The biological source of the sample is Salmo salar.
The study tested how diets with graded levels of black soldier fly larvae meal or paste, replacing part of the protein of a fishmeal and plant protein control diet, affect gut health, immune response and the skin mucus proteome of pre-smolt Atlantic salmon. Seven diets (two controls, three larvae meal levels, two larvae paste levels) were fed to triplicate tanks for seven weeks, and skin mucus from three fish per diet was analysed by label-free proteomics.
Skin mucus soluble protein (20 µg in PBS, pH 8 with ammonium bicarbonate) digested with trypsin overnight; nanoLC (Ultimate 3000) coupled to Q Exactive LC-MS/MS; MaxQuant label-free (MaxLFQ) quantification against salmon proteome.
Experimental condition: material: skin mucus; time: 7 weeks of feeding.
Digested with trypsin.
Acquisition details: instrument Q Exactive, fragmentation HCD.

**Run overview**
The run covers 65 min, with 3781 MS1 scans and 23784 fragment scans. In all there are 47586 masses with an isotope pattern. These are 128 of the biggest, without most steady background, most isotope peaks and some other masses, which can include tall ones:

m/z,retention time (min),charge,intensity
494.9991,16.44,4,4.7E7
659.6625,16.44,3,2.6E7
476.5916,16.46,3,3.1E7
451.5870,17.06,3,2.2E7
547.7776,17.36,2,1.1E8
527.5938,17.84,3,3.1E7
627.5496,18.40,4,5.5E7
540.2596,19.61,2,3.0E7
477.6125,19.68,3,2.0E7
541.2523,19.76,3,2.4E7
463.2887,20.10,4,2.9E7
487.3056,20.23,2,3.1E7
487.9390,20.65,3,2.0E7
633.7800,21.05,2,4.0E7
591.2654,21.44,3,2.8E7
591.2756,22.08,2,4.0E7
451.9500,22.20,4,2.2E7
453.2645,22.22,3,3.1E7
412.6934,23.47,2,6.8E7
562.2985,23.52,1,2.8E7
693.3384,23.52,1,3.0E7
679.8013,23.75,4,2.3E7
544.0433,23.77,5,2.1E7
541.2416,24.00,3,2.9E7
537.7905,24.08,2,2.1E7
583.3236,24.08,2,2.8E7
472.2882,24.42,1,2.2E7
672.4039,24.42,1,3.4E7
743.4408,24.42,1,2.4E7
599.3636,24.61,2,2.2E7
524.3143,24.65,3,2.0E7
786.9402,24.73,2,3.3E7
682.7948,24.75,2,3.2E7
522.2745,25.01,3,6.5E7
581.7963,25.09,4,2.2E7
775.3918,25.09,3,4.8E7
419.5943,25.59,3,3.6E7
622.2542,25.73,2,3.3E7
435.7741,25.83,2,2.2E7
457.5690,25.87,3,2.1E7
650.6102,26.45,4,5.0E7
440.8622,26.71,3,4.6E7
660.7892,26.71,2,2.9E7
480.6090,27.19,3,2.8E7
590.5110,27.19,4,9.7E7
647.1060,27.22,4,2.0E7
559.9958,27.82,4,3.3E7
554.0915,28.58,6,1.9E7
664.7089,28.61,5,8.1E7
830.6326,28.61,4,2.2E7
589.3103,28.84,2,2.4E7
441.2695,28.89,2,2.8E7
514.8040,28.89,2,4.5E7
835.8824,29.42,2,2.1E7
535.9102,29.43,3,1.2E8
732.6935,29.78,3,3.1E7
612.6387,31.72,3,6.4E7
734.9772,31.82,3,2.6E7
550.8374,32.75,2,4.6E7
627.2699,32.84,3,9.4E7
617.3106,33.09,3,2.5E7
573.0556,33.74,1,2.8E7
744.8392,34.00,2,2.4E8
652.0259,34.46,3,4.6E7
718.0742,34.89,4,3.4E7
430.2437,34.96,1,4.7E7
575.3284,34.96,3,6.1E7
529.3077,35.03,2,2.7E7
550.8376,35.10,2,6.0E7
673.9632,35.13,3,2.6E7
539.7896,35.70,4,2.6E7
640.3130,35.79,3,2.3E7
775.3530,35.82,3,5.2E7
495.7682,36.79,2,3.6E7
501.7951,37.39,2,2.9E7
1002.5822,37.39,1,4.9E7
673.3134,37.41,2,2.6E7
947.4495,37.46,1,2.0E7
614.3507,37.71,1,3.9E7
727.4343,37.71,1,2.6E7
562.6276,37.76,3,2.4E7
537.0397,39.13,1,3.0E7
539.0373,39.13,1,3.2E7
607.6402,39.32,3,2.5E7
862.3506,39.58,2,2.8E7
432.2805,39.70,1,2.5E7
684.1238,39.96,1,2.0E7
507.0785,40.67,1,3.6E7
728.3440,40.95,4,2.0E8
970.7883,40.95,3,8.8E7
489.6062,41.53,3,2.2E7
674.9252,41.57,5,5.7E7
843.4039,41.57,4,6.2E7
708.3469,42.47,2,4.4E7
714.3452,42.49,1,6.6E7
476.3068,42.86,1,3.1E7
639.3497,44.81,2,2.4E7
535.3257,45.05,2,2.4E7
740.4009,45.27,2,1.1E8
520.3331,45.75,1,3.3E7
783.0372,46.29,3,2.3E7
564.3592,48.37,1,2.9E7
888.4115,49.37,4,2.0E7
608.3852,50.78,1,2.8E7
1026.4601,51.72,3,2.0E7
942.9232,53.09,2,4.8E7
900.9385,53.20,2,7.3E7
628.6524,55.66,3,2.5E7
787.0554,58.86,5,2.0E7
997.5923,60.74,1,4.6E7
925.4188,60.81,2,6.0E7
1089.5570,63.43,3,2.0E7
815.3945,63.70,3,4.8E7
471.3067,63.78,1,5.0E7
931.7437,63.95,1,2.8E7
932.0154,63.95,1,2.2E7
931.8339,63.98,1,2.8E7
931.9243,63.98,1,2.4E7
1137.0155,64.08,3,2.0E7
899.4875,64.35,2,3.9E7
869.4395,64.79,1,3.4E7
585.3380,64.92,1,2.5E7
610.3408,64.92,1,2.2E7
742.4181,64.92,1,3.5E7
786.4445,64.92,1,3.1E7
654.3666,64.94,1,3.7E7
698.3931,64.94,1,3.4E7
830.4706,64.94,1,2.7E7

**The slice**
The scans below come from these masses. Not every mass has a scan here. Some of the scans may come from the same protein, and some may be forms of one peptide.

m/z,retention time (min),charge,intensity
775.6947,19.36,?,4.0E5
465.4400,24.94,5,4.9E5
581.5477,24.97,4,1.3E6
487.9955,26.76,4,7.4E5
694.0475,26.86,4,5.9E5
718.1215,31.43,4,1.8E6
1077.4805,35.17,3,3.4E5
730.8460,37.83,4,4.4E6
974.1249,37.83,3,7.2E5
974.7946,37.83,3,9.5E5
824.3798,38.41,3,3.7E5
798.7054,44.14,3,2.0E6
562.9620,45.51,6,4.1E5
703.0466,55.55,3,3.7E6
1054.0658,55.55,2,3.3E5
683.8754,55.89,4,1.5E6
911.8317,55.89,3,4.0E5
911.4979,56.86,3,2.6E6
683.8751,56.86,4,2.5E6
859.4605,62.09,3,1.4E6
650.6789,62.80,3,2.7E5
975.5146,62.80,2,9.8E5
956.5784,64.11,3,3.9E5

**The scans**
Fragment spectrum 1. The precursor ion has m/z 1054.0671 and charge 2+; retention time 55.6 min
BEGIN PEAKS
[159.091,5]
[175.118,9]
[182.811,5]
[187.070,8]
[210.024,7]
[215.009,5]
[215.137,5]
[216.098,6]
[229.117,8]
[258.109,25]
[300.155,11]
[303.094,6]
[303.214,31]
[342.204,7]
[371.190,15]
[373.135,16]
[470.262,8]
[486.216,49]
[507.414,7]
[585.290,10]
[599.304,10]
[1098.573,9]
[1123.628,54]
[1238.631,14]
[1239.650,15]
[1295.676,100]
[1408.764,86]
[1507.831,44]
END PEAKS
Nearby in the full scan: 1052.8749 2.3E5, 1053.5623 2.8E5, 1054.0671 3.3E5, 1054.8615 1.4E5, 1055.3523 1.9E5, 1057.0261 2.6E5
Assignments: 1295.68 [y12], 1408.76 [y13], 1123.63 [y10], 486.22 [b5], 1507.83 [y14], 303.21 [y2], 258.11 [int AGE], 373.14 [int DAGE], 371.19 [int AGEI], 300.16 [b3], 599.30 [b6], 175.12 [y1], 187.07 [int DA], 229.12 [b2], 342.20 [int EIV]
Best hit: LDAGEIVIGDGGFVFALEKR at M+1
P(correct): 0.99
Could also be: nothing close
Protein: Betaine--homocysteine S-methyltransferase 1 (bhmt, B5DGE7)

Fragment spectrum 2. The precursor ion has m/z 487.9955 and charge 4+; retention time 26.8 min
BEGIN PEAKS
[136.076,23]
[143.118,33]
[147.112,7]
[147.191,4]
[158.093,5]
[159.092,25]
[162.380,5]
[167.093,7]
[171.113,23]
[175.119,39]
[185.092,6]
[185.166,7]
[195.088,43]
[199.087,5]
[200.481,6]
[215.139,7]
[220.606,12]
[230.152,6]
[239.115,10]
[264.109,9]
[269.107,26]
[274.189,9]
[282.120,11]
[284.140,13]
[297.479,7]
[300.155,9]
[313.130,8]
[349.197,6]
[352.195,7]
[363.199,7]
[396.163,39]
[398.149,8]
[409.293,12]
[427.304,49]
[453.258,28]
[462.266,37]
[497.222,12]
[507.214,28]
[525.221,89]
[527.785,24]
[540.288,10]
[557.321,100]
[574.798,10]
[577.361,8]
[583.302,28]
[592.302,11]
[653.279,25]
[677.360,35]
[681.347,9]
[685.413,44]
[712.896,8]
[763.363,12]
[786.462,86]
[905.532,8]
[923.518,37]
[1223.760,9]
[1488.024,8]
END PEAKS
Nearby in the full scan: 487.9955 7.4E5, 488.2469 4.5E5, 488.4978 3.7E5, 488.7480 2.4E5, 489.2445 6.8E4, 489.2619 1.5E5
Assignments: 557.32 [y4], 525.22 [b5], 786.46 [y6], 685.41 [y5], 195.09 [b2], 175.12 [y1], 462.27 [y7(2+)], 923.52 [y7], 677.36 [y11(2+)], 143.12 [int GL-CO], 583.30 [y9-H2O(2+)], 507.21 [b5-H2O], 453.26 [y7-H2O(2+)], 269.11 [int MH], 653.28 [b7], 159.09 [imm(W)], 527.79 [y8(2+)], 171.11 [int GL], 284.14 [int PW], 592.30 [y9(2+)], 282.12 [b3], 239.12 [int HT], 540.29 [y4-NH3], 274.19 [y2], 300.16 [int GLE], 264.11 [b3-H2O], 398.15 [int EMH], 352.20 [y8(3+)], 167.09 [a2], 230.15 [int TK], 158.09 [y1-NH3]
Best hit: HGSWGAGLEMHTKPWVR
P(correct): 0.99
Could also be: nothing close
Protein: a variant or close relative of Betaine--homocysteine S-methyltransferase 1 (bhmt, B5DGE7)

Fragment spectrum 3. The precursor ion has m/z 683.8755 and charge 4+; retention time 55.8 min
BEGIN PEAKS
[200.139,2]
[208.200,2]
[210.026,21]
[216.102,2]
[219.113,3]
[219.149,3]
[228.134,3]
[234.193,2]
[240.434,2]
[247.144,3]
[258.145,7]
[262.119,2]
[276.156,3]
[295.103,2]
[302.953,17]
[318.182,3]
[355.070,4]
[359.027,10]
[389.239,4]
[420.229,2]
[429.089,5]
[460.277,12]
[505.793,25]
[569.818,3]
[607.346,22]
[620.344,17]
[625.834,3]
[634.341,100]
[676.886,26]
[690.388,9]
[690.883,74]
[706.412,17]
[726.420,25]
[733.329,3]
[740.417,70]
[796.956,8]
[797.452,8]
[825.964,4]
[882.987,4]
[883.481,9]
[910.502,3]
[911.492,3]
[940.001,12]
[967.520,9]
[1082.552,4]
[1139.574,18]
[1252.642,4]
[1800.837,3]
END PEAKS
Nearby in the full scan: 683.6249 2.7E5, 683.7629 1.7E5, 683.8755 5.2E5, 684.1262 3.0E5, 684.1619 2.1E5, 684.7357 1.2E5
Assignments: 634.34 [b11(2+)], 690.88 [b12(2+)], 740.42 [b13(2+)], 505.79 [b8(2+)], 607.35 [y5], 1139.57 [y11], 706.41 [y6], 460.28 [y4], 940.00 [b18(2+)], 967.52 [y9], 883.48 [b16(2+) M+1], 797.45 [b14(2+) M+1], 796.96 [b14(2+)], 258.15 [y2-H2O], 389.24 [y3], 1082.55 [y10], 882.99 [b16(2+)], 1252.64 [y12], 318.18 [int VFA], 911.49 [b17(2+)], 569.82 [b10(2+)], 219.15 [int FV-CO], 276.16 [y2], 910.50 [y8], 625.83 [b11-NH3(2+)], 247.14 [int FV], 228.13 [int NI], 219.11 [int FA], 200.14 [int NI-CO], 262.12 [int GGF]
Best hit: RNILERLDAGEIVIGDGGFVFALEK at M+1
P(correct): 0.99
Could also be: nothing close
Protein: Betaine--homocysteine S-methyltransferase 1 (bhmt, B5DGE7)

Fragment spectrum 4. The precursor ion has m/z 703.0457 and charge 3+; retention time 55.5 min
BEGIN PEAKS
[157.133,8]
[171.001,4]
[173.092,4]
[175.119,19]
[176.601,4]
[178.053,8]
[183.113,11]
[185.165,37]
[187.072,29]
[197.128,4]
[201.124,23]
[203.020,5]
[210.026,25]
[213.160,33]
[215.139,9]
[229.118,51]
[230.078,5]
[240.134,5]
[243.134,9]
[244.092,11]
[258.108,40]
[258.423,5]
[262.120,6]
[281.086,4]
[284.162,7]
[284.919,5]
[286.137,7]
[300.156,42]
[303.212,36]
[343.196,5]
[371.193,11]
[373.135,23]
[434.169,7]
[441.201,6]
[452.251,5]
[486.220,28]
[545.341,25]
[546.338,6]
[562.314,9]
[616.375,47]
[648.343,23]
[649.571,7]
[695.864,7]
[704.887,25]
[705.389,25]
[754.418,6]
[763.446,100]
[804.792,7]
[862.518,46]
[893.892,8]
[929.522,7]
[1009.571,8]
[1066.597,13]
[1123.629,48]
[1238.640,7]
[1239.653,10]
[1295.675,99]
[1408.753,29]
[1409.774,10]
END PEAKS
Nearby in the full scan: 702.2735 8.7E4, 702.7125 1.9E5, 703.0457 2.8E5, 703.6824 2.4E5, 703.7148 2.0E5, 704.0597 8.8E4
Assignments: 763.45 [y6], 1295.68 [y12], 229.12 [b2], 1123.63 [y10], 616.38 [y5], 862.52 [y7], 300.16 [b3], 258.11 [int AGE], 185.17 [int IV-CO], 303.21 [y2], 213.16 [int IV], 1408.75 [y13], 187.07 [int DA], 486.22 [b5], 705.39 [y13(2+) M+1], 545.34 [y4], 704.89 [y13(2+)], 201.12 [a2], 373.14 [int DAGE], 648.34 [y12(2+)], 175.12 [y1], 1066.60 [y9], 371.19 [int AGEI], 244.09 [int DAG], 1239.65 [y11 M+1], 243.13 [int EI], 562.31 [y10(2+)], 215.14 [int EI-CO], 1009.57 [y8], 1238.64 [y11], 286.14 [int IGD], 754.42 [y14(2+)], 262.12 [int GGF], 230.08 [int GDG]
Best hit: LDAGEIVIGDGGFVFALEKR at M+1
P(correct): 0.99
Could also be: nothing close
Protein: Betaine--homocysteine S-methyltransferase 1 (bhmt, B5DGE7)

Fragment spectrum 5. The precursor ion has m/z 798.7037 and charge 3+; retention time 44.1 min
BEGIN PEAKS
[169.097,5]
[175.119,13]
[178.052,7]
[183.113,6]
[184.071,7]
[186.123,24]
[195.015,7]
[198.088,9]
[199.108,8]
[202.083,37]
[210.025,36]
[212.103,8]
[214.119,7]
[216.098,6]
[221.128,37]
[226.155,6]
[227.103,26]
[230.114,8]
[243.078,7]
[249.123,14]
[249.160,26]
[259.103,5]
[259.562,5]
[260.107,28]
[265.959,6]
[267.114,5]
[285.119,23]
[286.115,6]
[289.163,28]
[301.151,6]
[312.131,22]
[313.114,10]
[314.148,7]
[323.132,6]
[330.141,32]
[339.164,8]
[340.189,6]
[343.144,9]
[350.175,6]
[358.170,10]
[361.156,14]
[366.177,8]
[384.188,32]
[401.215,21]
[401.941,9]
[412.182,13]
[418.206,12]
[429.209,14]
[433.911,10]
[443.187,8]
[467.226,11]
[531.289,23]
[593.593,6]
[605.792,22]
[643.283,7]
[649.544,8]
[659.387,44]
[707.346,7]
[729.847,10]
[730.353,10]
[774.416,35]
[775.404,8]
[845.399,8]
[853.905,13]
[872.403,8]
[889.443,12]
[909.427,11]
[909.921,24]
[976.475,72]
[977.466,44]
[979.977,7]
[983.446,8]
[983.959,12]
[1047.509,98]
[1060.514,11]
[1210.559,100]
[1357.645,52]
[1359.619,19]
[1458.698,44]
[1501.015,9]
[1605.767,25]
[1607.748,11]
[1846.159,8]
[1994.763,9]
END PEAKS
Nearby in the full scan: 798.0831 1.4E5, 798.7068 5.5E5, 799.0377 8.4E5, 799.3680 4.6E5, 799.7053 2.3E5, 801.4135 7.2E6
Assignments: 1210.56 [y10], 1047.51 [y9], 976.48 [y8], 1357.65 [y11], 659.39 [y5], 1458.70 [y12], 221.13 [int TF-CO], 202.08 [int SN], 774.42 [y6], 330.14 [b4], 260.11 [int MQ], 289.16 [y2], 1605.77 [y13], 909.92 [y15-NH3(2+) M+1], 186.12 [int NV-CO], 531.29 [y4], 312.13 [b4-H2O], 605.79 [y10(2+)], 401.22 [a5], 249.12 [int TF], 361.16 [int MQT], 429.21 [b5], 412.18 [b5-NH3], 853.91 [y14(2+)], 175.12 [y1], 418.21 [y3], 889.44 [y7], 909.43 [y15-NH3(2+)], 730.35 [y12(2+) M+1], 729.85 [y12(2+)], 313.11 [b4-NH3], 358.17 [int GSNV], 198.09 [b3-H2O], 343.14 [int MQT-H2O], 212.10 [int QT-H2O], 872.40 [y7-NH3], 845.40 [y14-NH3(2+)], 983.45 [y16(2+)], 230.11 [int QT], 214.12 [int NV], 184.07 [int SN-H2O], 350.18 [int TFT], 216.10 [b3], 301.15 [int SNV], 259.10 [int GSN]
Best hit: AGSNVMQTFTFYASDDKLENR
P(correct): 0.99
Could also be: nothing close
Protein: Betaine--homocysteine S-methyltransferase 1 (bhmt, B5DGE7)

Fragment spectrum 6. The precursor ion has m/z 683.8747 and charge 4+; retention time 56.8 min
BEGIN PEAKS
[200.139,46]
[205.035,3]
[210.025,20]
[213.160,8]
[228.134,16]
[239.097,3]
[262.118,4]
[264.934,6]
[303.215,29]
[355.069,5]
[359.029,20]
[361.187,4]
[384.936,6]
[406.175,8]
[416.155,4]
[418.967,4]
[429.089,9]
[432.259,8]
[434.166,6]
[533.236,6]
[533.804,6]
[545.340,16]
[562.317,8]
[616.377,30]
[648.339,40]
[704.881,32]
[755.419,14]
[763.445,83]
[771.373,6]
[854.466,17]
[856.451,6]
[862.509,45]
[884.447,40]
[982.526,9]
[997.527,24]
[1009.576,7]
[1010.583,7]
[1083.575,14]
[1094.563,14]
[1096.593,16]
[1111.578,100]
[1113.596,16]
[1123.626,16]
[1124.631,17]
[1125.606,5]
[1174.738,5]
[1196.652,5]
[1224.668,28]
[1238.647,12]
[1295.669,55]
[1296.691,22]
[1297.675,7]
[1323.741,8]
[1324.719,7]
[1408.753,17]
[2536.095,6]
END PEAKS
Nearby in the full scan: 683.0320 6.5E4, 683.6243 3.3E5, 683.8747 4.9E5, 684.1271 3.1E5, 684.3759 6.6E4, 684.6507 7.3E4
Assignments: 1111.58 [b10], 763.45 [y6], 1295.67 [y12], 200.14 [a2], 862.51 [y7], 648.34 [y12(2+)], 704.88 [y13(2+)], 616.38 [y5], 303.22 [y2], 1224.67 [b11], 854.47 [b7], 1124.63 [y10 M+1], 1408.75 [y13], 545.34 [y4], 228.13 [b2], 1123.63 [y10], 1094.56 [b10-NH3], 1083.58 [a10], 1238.65 [y11], 982.53 [b9], 562.32 [y10(2+)], 432.26 [y3], 213.16 [int IV], 1323.74 [b12], 1010.58 [y8 M+1], 1009.58 [y8], 533.80 [y9(2+)], 262.12 [int GGF], 361.19 [int GGFV]
Best hit: NILERLDAGEIVIGDGGFVFALEKR at M+1
P(correct): 0.99
Could also be: nothing close
Protein: Betaine--homocysteine S-methyltransferase 1 (bhmt, B5DGE7)

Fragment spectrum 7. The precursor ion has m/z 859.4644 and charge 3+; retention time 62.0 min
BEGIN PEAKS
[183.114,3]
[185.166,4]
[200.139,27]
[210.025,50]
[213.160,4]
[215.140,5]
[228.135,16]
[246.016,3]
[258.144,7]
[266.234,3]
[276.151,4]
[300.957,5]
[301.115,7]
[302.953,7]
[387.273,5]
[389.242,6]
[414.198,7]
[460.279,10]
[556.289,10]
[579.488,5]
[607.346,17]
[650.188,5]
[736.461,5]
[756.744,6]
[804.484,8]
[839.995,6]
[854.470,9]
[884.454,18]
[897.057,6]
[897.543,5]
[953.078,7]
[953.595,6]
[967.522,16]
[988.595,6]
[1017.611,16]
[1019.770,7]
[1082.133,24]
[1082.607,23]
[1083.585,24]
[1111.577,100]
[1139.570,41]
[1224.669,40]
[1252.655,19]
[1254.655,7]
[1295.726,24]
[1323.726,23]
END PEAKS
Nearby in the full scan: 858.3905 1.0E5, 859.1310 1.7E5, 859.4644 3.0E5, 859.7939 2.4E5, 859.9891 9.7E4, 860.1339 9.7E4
Assignments: 1111.58 [b10], 1139.57 [y11], 1224.67 [b11], 200.14 [a2], 1083.59 [a10], 1295.73 [a12], 1323.73 [b12], 1252.66 [y12], 607.35 [y5], 967.52 [y9], 228.14 [b2], 556.29 [b10(2+)], 460.28 [y4], 854.47 [b7], 258.14 [y2-H2O], 389.24 [y3], 276.15 [y2], 213.16 [int IV], 185.17 [int IV-CO]
Best hit: NILERLDAGEIVIGDGGFVFALEK at M+1
P(correct): 0.90
Could also be: nothing close
Protein: Betaine--homocysteine S-methyltransferase 1 (bhmt, B5DGE7)

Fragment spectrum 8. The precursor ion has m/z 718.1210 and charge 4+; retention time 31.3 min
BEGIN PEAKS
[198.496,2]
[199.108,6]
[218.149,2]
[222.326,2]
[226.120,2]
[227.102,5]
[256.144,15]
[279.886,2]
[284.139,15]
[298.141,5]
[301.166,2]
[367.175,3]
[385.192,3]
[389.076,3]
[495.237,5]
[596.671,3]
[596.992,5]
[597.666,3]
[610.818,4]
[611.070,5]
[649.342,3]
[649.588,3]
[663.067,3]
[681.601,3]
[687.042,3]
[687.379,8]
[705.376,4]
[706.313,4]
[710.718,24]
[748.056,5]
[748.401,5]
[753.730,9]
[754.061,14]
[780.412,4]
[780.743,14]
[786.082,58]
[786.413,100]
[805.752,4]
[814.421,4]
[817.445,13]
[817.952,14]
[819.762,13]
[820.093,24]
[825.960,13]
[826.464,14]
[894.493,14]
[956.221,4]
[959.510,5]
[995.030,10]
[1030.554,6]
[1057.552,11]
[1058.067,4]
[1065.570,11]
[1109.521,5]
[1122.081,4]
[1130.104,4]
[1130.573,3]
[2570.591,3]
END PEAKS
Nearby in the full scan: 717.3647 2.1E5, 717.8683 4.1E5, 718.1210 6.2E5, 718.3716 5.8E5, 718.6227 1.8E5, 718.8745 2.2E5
Assignments: 786.41 [y20(3+) M+1], 786.08 [y20(3+)], 710.72 [y18(3+)], 820.09 [y21(3+) M+1], 754.06 [y19(3+) M+1], 817.95 [y13-NH3(2+) M+1], 826.46 [y13(2+) M+1], 894.49 [y14(2+)], 819.76 [y21(3+)], 825.96 [y13(2+)], 817.45 [y13-NH3(2+)], 1065.57 [y18(2+)], 753.73 [y19(3+)], 687.38 [y17(3+) M+1], 298.14 [int PEA], 495.24 [b5-H2O], 1130.10 [y19(2+)], 687.04 [y17(3+)], 596.67 [y14(3+)], 226.12 [b3]
Best hit: AGPWTPEAAAEHPEAVRQLHREFLR at M+1
P(correct): 0.90
Could also be: nothing close
Protein: Betaine--homocysteine S-methyltransferase 1 (bhmt, B5DGE7)

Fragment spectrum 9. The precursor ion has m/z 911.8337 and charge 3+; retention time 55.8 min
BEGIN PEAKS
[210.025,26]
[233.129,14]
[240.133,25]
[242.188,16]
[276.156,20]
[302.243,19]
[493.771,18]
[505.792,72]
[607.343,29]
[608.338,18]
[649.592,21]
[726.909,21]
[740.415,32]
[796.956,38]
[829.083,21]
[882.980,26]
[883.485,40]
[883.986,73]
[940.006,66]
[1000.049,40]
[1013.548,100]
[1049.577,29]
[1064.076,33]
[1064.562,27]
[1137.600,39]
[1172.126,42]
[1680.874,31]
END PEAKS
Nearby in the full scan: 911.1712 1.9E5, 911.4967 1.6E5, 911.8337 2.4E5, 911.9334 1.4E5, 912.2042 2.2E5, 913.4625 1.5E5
Assignments: 1013.55 [b19(2+)], 883.99 [b16(2+) M+2], 505.79 [b8(2+)], 940.01 [b18(2+)], 1172.13 [b22(2+)], 883.49 [b16(2+) M+1], 796.96 [b14(2+)], 740.42 [b13(2+)], 607.34 [y5], 882.98 [b16(2+)], 276.16 [y2]
Best hit: RNILERLDAGEIVIGDGGFVFALEK at M+2
P(correct): 0.90
Could also be: nothing close
Protein: Betaine--homocysteine S-methyltransferase 1 (bhmt, B5DGE7)

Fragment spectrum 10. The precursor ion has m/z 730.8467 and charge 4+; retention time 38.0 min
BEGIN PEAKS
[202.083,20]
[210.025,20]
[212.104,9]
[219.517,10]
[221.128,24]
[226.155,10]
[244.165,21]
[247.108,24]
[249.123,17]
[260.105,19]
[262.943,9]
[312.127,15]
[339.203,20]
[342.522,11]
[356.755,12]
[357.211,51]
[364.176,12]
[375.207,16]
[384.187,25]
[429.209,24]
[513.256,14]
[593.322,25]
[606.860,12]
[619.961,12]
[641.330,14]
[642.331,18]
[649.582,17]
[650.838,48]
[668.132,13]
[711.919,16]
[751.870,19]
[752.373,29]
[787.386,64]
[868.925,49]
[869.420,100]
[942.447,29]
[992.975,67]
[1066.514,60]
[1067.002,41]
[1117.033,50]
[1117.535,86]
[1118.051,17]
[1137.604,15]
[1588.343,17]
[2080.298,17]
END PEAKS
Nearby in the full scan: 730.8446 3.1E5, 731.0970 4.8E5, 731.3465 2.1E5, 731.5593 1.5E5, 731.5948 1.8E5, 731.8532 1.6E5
Compared with scan 5, the neutral mass is about 526.27 Da heavier. Recurring here: that scan's b5. Shifted by that mass, divided by the ion's charge: that scan's y10(2+) to 868.93 (y15(2+) here), y12(2+) to 992.98 (y17(2+) here), y14(2+) to 1117.03 (y19(2+) here).
Assignments: 869.42 [y15(2+) M+1], 1117.54 [y19(2+) M+1], 992.98 [y17(2+)], 787.39 [y14(2+)], 1066.51 [y18(2+)], 357.21 [int DKL], 1117.03 [y19(2+)], 868.93 [y15(2+)], 650.84 [y11(2+)], 752.37 [y13(2+) M+1], 942.45 [y16(2+)], 593.32 [y10(2+)], 429.21 [b5], 751.87 [y13(2+)], 642.33 [y11-NH3(2+)], 312.13 [b4-H2O]
Best hit: AGSNVMQTFTFYASDDKLENRGNAQR
P(correct): 0.90
Could also be: nothing close
Protein: Betaine--homocysteine S-methyltransferase 1 (bhmt, B5DGE7)

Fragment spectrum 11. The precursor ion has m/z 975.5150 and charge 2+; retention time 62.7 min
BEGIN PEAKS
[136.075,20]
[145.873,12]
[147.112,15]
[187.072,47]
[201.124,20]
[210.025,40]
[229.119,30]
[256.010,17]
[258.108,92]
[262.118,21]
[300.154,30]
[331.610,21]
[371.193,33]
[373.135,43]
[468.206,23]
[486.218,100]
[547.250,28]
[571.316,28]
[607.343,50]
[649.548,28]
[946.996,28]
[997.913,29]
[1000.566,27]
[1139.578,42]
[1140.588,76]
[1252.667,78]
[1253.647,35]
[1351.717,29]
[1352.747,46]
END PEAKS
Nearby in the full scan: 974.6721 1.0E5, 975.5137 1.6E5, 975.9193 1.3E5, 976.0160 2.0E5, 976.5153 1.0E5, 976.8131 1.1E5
Assignments: 486.22 [b5], 258.11 [int AGE], 1252.67 [y12], 607.34 [y5], 373.14 [int DAGE], 1139.58 [y11], 371.19 [int AGEI], 300.15 [b3], 229.12 [b2], 1351.72 [y13], 468.21 [b5-H2O], 262.12 [int GGF], 201.12 [a2], 147.11 [y1]
Best hit: LDAGEIVIGDGGFVFALEK
P(correct): 0.90
Could also be: nothing close
Protein: Betaine--homocysteine S-methyltransferase 1 (bhmt, B5DGE7)

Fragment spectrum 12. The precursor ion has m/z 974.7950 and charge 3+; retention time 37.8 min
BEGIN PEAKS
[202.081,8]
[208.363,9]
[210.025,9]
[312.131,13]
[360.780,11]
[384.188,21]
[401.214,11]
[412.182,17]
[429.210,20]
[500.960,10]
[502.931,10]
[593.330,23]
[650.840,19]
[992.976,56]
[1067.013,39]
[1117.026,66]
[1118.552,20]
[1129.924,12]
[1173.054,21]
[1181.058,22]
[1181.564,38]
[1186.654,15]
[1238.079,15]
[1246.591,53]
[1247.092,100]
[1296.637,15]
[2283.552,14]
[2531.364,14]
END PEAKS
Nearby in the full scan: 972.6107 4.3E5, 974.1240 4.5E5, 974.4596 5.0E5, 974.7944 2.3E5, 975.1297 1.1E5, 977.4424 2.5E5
Assignments: 1247.09 [y21(2+) M+1], 1117.03 [y19(2+)], 992.98 [y17(2+)], 1246.59 [y21(2+)], 1181.56 [y20(2+) M+1], 593.33 [y10(2+)], 1181.06 [y20(2+)], 429.21 [b5], 650.84 [y11(2+)], 412.18 [b5-NH3], 1238.08 [y21-NH3(2+)], 312.13 [b4-H2O], 401.21 [a5], 202.08 [int SN]
Best hit: AGSNVMQTFTFYASDDKLENRGNAQR at M+2
P(correct): 0.60
Could also be: other (0.40)
Protein: Betaine--homocysteine S-methyltransferase 1 (bhmt, B5DGE7), if the peptide is right

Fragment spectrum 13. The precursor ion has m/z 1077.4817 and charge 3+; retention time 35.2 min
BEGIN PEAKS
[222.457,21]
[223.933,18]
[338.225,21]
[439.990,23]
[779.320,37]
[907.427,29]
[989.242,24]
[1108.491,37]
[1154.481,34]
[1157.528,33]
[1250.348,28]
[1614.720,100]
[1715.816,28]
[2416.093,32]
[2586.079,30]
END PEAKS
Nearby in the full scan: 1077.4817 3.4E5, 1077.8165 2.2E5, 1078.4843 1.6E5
Assignments: 1614.72 [y13], 779.32 [y6], 1154.48 [y9], 1157.53 [y21(2+)], 907.43 [y7]
Best hit: EVANEGDAMVAGGVSQTPSYLSC[+57.0215]KC[+57.0215]EDEVK
P(correct): 0.60
Could also be: other (0.40)
Protein: Betaine--homocysteine S-methyltransferase 1 (bhmt, B5DGE7), if the peptide is right

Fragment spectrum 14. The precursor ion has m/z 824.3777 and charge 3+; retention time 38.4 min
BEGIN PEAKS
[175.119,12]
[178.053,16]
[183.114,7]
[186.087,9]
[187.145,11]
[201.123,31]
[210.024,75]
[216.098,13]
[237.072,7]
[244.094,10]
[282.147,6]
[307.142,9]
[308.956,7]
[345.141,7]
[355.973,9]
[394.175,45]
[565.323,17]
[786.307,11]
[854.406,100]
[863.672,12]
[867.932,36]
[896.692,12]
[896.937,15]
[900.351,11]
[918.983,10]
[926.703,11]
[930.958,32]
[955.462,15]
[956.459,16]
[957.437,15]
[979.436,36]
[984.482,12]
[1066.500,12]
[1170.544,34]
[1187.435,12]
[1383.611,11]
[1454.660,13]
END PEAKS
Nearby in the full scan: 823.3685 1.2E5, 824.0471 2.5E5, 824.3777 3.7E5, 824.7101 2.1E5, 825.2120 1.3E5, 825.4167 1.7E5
Assignments: 854.41 [y7], 394.18 [y3], 1170.54 [y10], 201.12 [a2], 956.46 [y8 M+1], 955.46 [y8], 244.09 [int GDA], 307.14 [y2], 186.09 [int AGG], 282.15 [b3-H2O]
Best hit: EVANEGDAMVAGGVSQTPSYLSC[+57.0215]K at M+1
P(correct): 0.55
Could also be: EVAN[+0.9840]EGDAMVAGGVSQTPSYLSC[+57.0215]K (0.05); other (0.40)
Deamidation and a 13C precursor both add about 1 Da.
Protein: Betaine--homocysteine S-methyltransferase 1 (bhmt, B5DGE7), if the peptide is right

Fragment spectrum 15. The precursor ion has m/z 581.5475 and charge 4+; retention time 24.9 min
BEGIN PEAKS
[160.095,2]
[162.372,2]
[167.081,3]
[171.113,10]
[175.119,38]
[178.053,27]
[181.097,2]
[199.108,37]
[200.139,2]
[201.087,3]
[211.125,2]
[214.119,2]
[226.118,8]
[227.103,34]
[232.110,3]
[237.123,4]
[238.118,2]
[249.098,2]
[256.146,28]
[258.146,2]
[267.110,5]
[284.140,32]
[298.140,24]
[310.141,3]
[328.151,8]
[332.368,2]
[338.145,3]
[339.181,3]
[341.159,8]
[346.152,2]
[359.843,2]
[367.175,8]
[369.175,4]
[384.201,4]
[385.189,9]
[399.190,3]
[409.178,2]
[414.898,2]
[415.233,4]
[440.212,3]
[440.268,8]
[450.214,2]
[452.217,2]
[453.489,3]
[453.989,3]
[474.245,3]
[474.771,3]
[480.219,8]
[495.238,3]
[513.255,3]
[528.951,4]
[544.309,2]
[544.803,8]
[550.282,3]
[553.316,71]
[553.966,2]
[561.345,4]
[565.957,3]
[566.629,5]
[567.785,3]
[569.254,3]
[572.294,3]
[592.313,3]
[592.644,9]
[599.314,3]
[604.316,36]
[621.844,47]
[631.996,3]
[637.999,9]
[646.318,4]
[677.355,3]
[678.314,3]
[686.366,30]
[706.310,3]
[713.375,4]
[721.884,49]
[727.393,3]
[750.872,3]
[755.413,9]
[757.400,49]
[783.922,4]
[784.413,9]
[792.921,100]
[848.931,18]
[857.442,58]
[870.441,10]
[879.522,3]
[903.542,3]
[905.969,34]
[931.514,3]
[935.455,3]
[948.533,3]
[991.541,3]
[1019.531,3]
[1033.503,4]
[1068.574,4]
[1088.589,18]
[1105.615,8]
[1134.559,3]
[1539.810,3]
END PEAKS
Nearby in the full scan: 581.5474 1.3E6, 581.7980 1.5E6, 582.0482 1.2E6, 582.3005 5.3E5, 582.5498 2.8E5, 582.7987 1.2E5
Assignments: 792.92 [y14(2+)], 553.32 [y4], 857.44 [y15(2+)], 757.40 [y13(2+)], 721.88 [y12(2+)], 621.84 [y10(2+)], 175.12 [y1], 199.11 [int TP], 604.32 [y16(3+)], 227.10 [int PE], 905.97 [y16(2+)], 284.14 [int PW], 686.37 [y11(2+)], 256.15 [int PW-CO], 298.14 [int PEA], 848.93 [y15-NH3(2+)], 1088.59 [y9-NH3], 171.11 [int AV], 638.00 [y17(3+)], 385.19 [int PWT], 784.41 [y14-NH3(2+)], 1105.62 [y9], 341.16 [int GPW], 328.15 [int TPE], 440.27 [y7(2+)], 226.12 [b3], 544.80 [y9-NH3(2+)], 367.18 [int PWT-H2O], 267.11 [int EH], 369.18 [int PEAA], 713.38 [y12-NH3(2+)], 528.95 [y14(3+)], 783.92 [y14-H2O(2+)], 415.23 [y10(3+) M+1], 201.09 [int EA], 991.54 [y8-NH3], 440.21 [int PEAAA], 569.25 [int PEAAAE], 338.15 [int AEH], 310.14 [int TPE-H2O], 677.36 [y11-H2O(2+)], 495.24 [b5-H2O], 879.52 [y7], 399.19 [int TPEA], 414.90 [y10(3+)], 249.10 [int EH-H2O], 544.31 [y9-H2O(2+)], 181.10 [int TP-H2O], 214.12 [int AAA]
Best hit: AGPWTPEAAAEHPEAVRQLHR
P(correct): 0.99
Could also be: nothing close
Protein: Betaine--homocysteine S-methyltransferase 1 (bhmt, B5DGE7)
Apparently also in the isolation window: KYSQGNVSAVGVTYDGHTALTR, charge 4, m/z 581.80; its peaks: 755.41 [y7], 870.44 [y8], 935.46 [b9], 1033.50 [y9], 1134.56 [y10]

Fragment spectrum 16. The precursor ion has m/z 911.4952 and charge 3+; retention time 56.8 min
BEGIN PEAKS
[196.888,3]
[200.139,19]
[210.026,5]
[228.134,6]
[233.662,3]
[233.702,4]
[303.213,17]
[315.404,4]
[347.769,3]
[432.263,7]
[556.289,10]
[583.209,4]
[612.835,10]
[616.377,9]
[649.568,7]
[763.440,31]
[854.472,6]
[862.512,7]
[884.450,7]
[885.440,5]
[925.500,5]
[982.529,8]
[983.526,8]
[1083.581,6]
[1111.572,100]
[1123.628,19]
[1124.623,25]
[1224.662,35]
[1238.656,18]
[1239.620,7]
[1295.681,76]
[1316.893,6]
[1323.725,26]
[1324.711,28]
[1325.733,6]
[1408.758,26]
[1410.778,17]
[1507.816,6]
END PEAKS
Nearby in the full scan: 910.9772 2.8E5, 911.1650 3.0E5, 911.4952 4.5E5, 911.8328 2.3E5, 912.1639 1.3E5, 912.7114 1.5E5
Assignments: 1111.57 [b10], 1295.68 [y12], 1224.66 [b11], 763.44 [y6], 1408.76 [y13], 1323.73 [b12], 1124.62 [y10 M+1], 1123.63 [y10], 200.14 [a2], 1238.66 [y11], 303.21 [y2], 556.29 [b10(2+)], 612.84 [b11(2+)], 616.38 [y5], 983.53 [b9 M+1], 982.53 [b9], 862.51 [y7], 432.26 [y3], 1507.82 [y14], 1083.58 [a10], 228.13 [b2], 854.47 [b7], 925.50 [b8]
Best hit: NILERLDAGEIVIGDGGFVFALEKR at M+1
P(correct): 0.99
Could also be: nothing close
Protein: Betaine--homocysteine S-methyltransferase 1 (bhmt, B5DGE7)

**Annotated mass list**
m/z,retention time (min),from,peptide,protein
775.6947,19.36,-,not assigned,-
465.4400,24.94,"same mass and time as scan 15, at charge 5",AGPWTPEAAAEHPEAVRQLHR,bhmt
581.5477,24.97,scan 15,AGPWTPEAAAEHPEAVRQLHR,bhmt
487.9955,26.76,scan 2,HGSWGAGLEMHTKPWVR,a variant or close relative of bhmt
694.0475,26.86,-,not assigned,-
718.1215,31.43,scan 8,AGPWTPEAAAEHPEAVRQLHREFLR at M+1,bhmt
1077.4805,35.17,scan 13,EVANEGDAMVAGGVSQTPSYLSC[+57.0215]KC[+57.0215]EDEVK (uncertain),"bhmt, if the peptide is right"
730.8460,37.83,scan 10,AGSNVMQTFTFYASDDKLENRGNAQR,bhmt
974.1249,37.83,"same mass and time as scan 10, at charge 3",AGSNVMQTFTFYASDDKLENRGNAQR,bhmt
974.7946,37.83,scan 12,AGSNVMQTFTFYASDDKLENRGNAQR at M+2 (uncertain),"bhmt, if the peptide is right"
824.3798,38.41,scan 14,EVANEGDAMVAGGVSQTPSYLSC[+57.0215]K at M+1 (uncertain),"bhmt, if the peptide is right"
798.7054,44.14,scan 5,AGSNVMQTFTFYASDDKLENR,bhmt
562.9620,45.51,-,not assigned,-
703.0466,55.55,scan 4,LDAGEIVIGDGGFVFALEKR at M+1,bhmt
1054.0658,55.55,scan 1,LDAGEIVIGDGGFVFALEKR at M+1,bhmt
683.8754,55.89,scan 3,RNILERLDAGEIVIGDGGFVFALEK at M+1,bhmt
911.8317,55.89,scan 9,RNILERLDAGEIVIGDGGFVFALEK at M+2,bhmt
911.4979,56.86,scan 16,NILERLDAGEIVIGDGGFVFALEKR at M+1,bhmt
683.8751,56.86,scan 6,NILERLDAGEIVIGDGGFVFALEKR at M+1,bhmt
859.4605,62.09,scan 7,NILERLDAGEIVIGDGGFVFALEK at M+1,bhmt
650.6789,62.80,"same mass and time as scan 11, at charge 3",LDAGEIVIGDGGFVFALEK,bhmt
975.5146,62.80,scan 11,LDAGEIVIGDGGFVFALEK,bhmt
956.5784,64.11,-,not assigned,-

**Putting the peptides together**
- Scans 1, 2, 3, 4, 5, 6, 7, 8, 9, 10, 11, 15 and 16: 10 peptides of Betaine--homocysteine S-methyltransferase 1 (bhmt, B5DGE7) or of its close relatives. Scans 12, 13 and 14 may belong here too.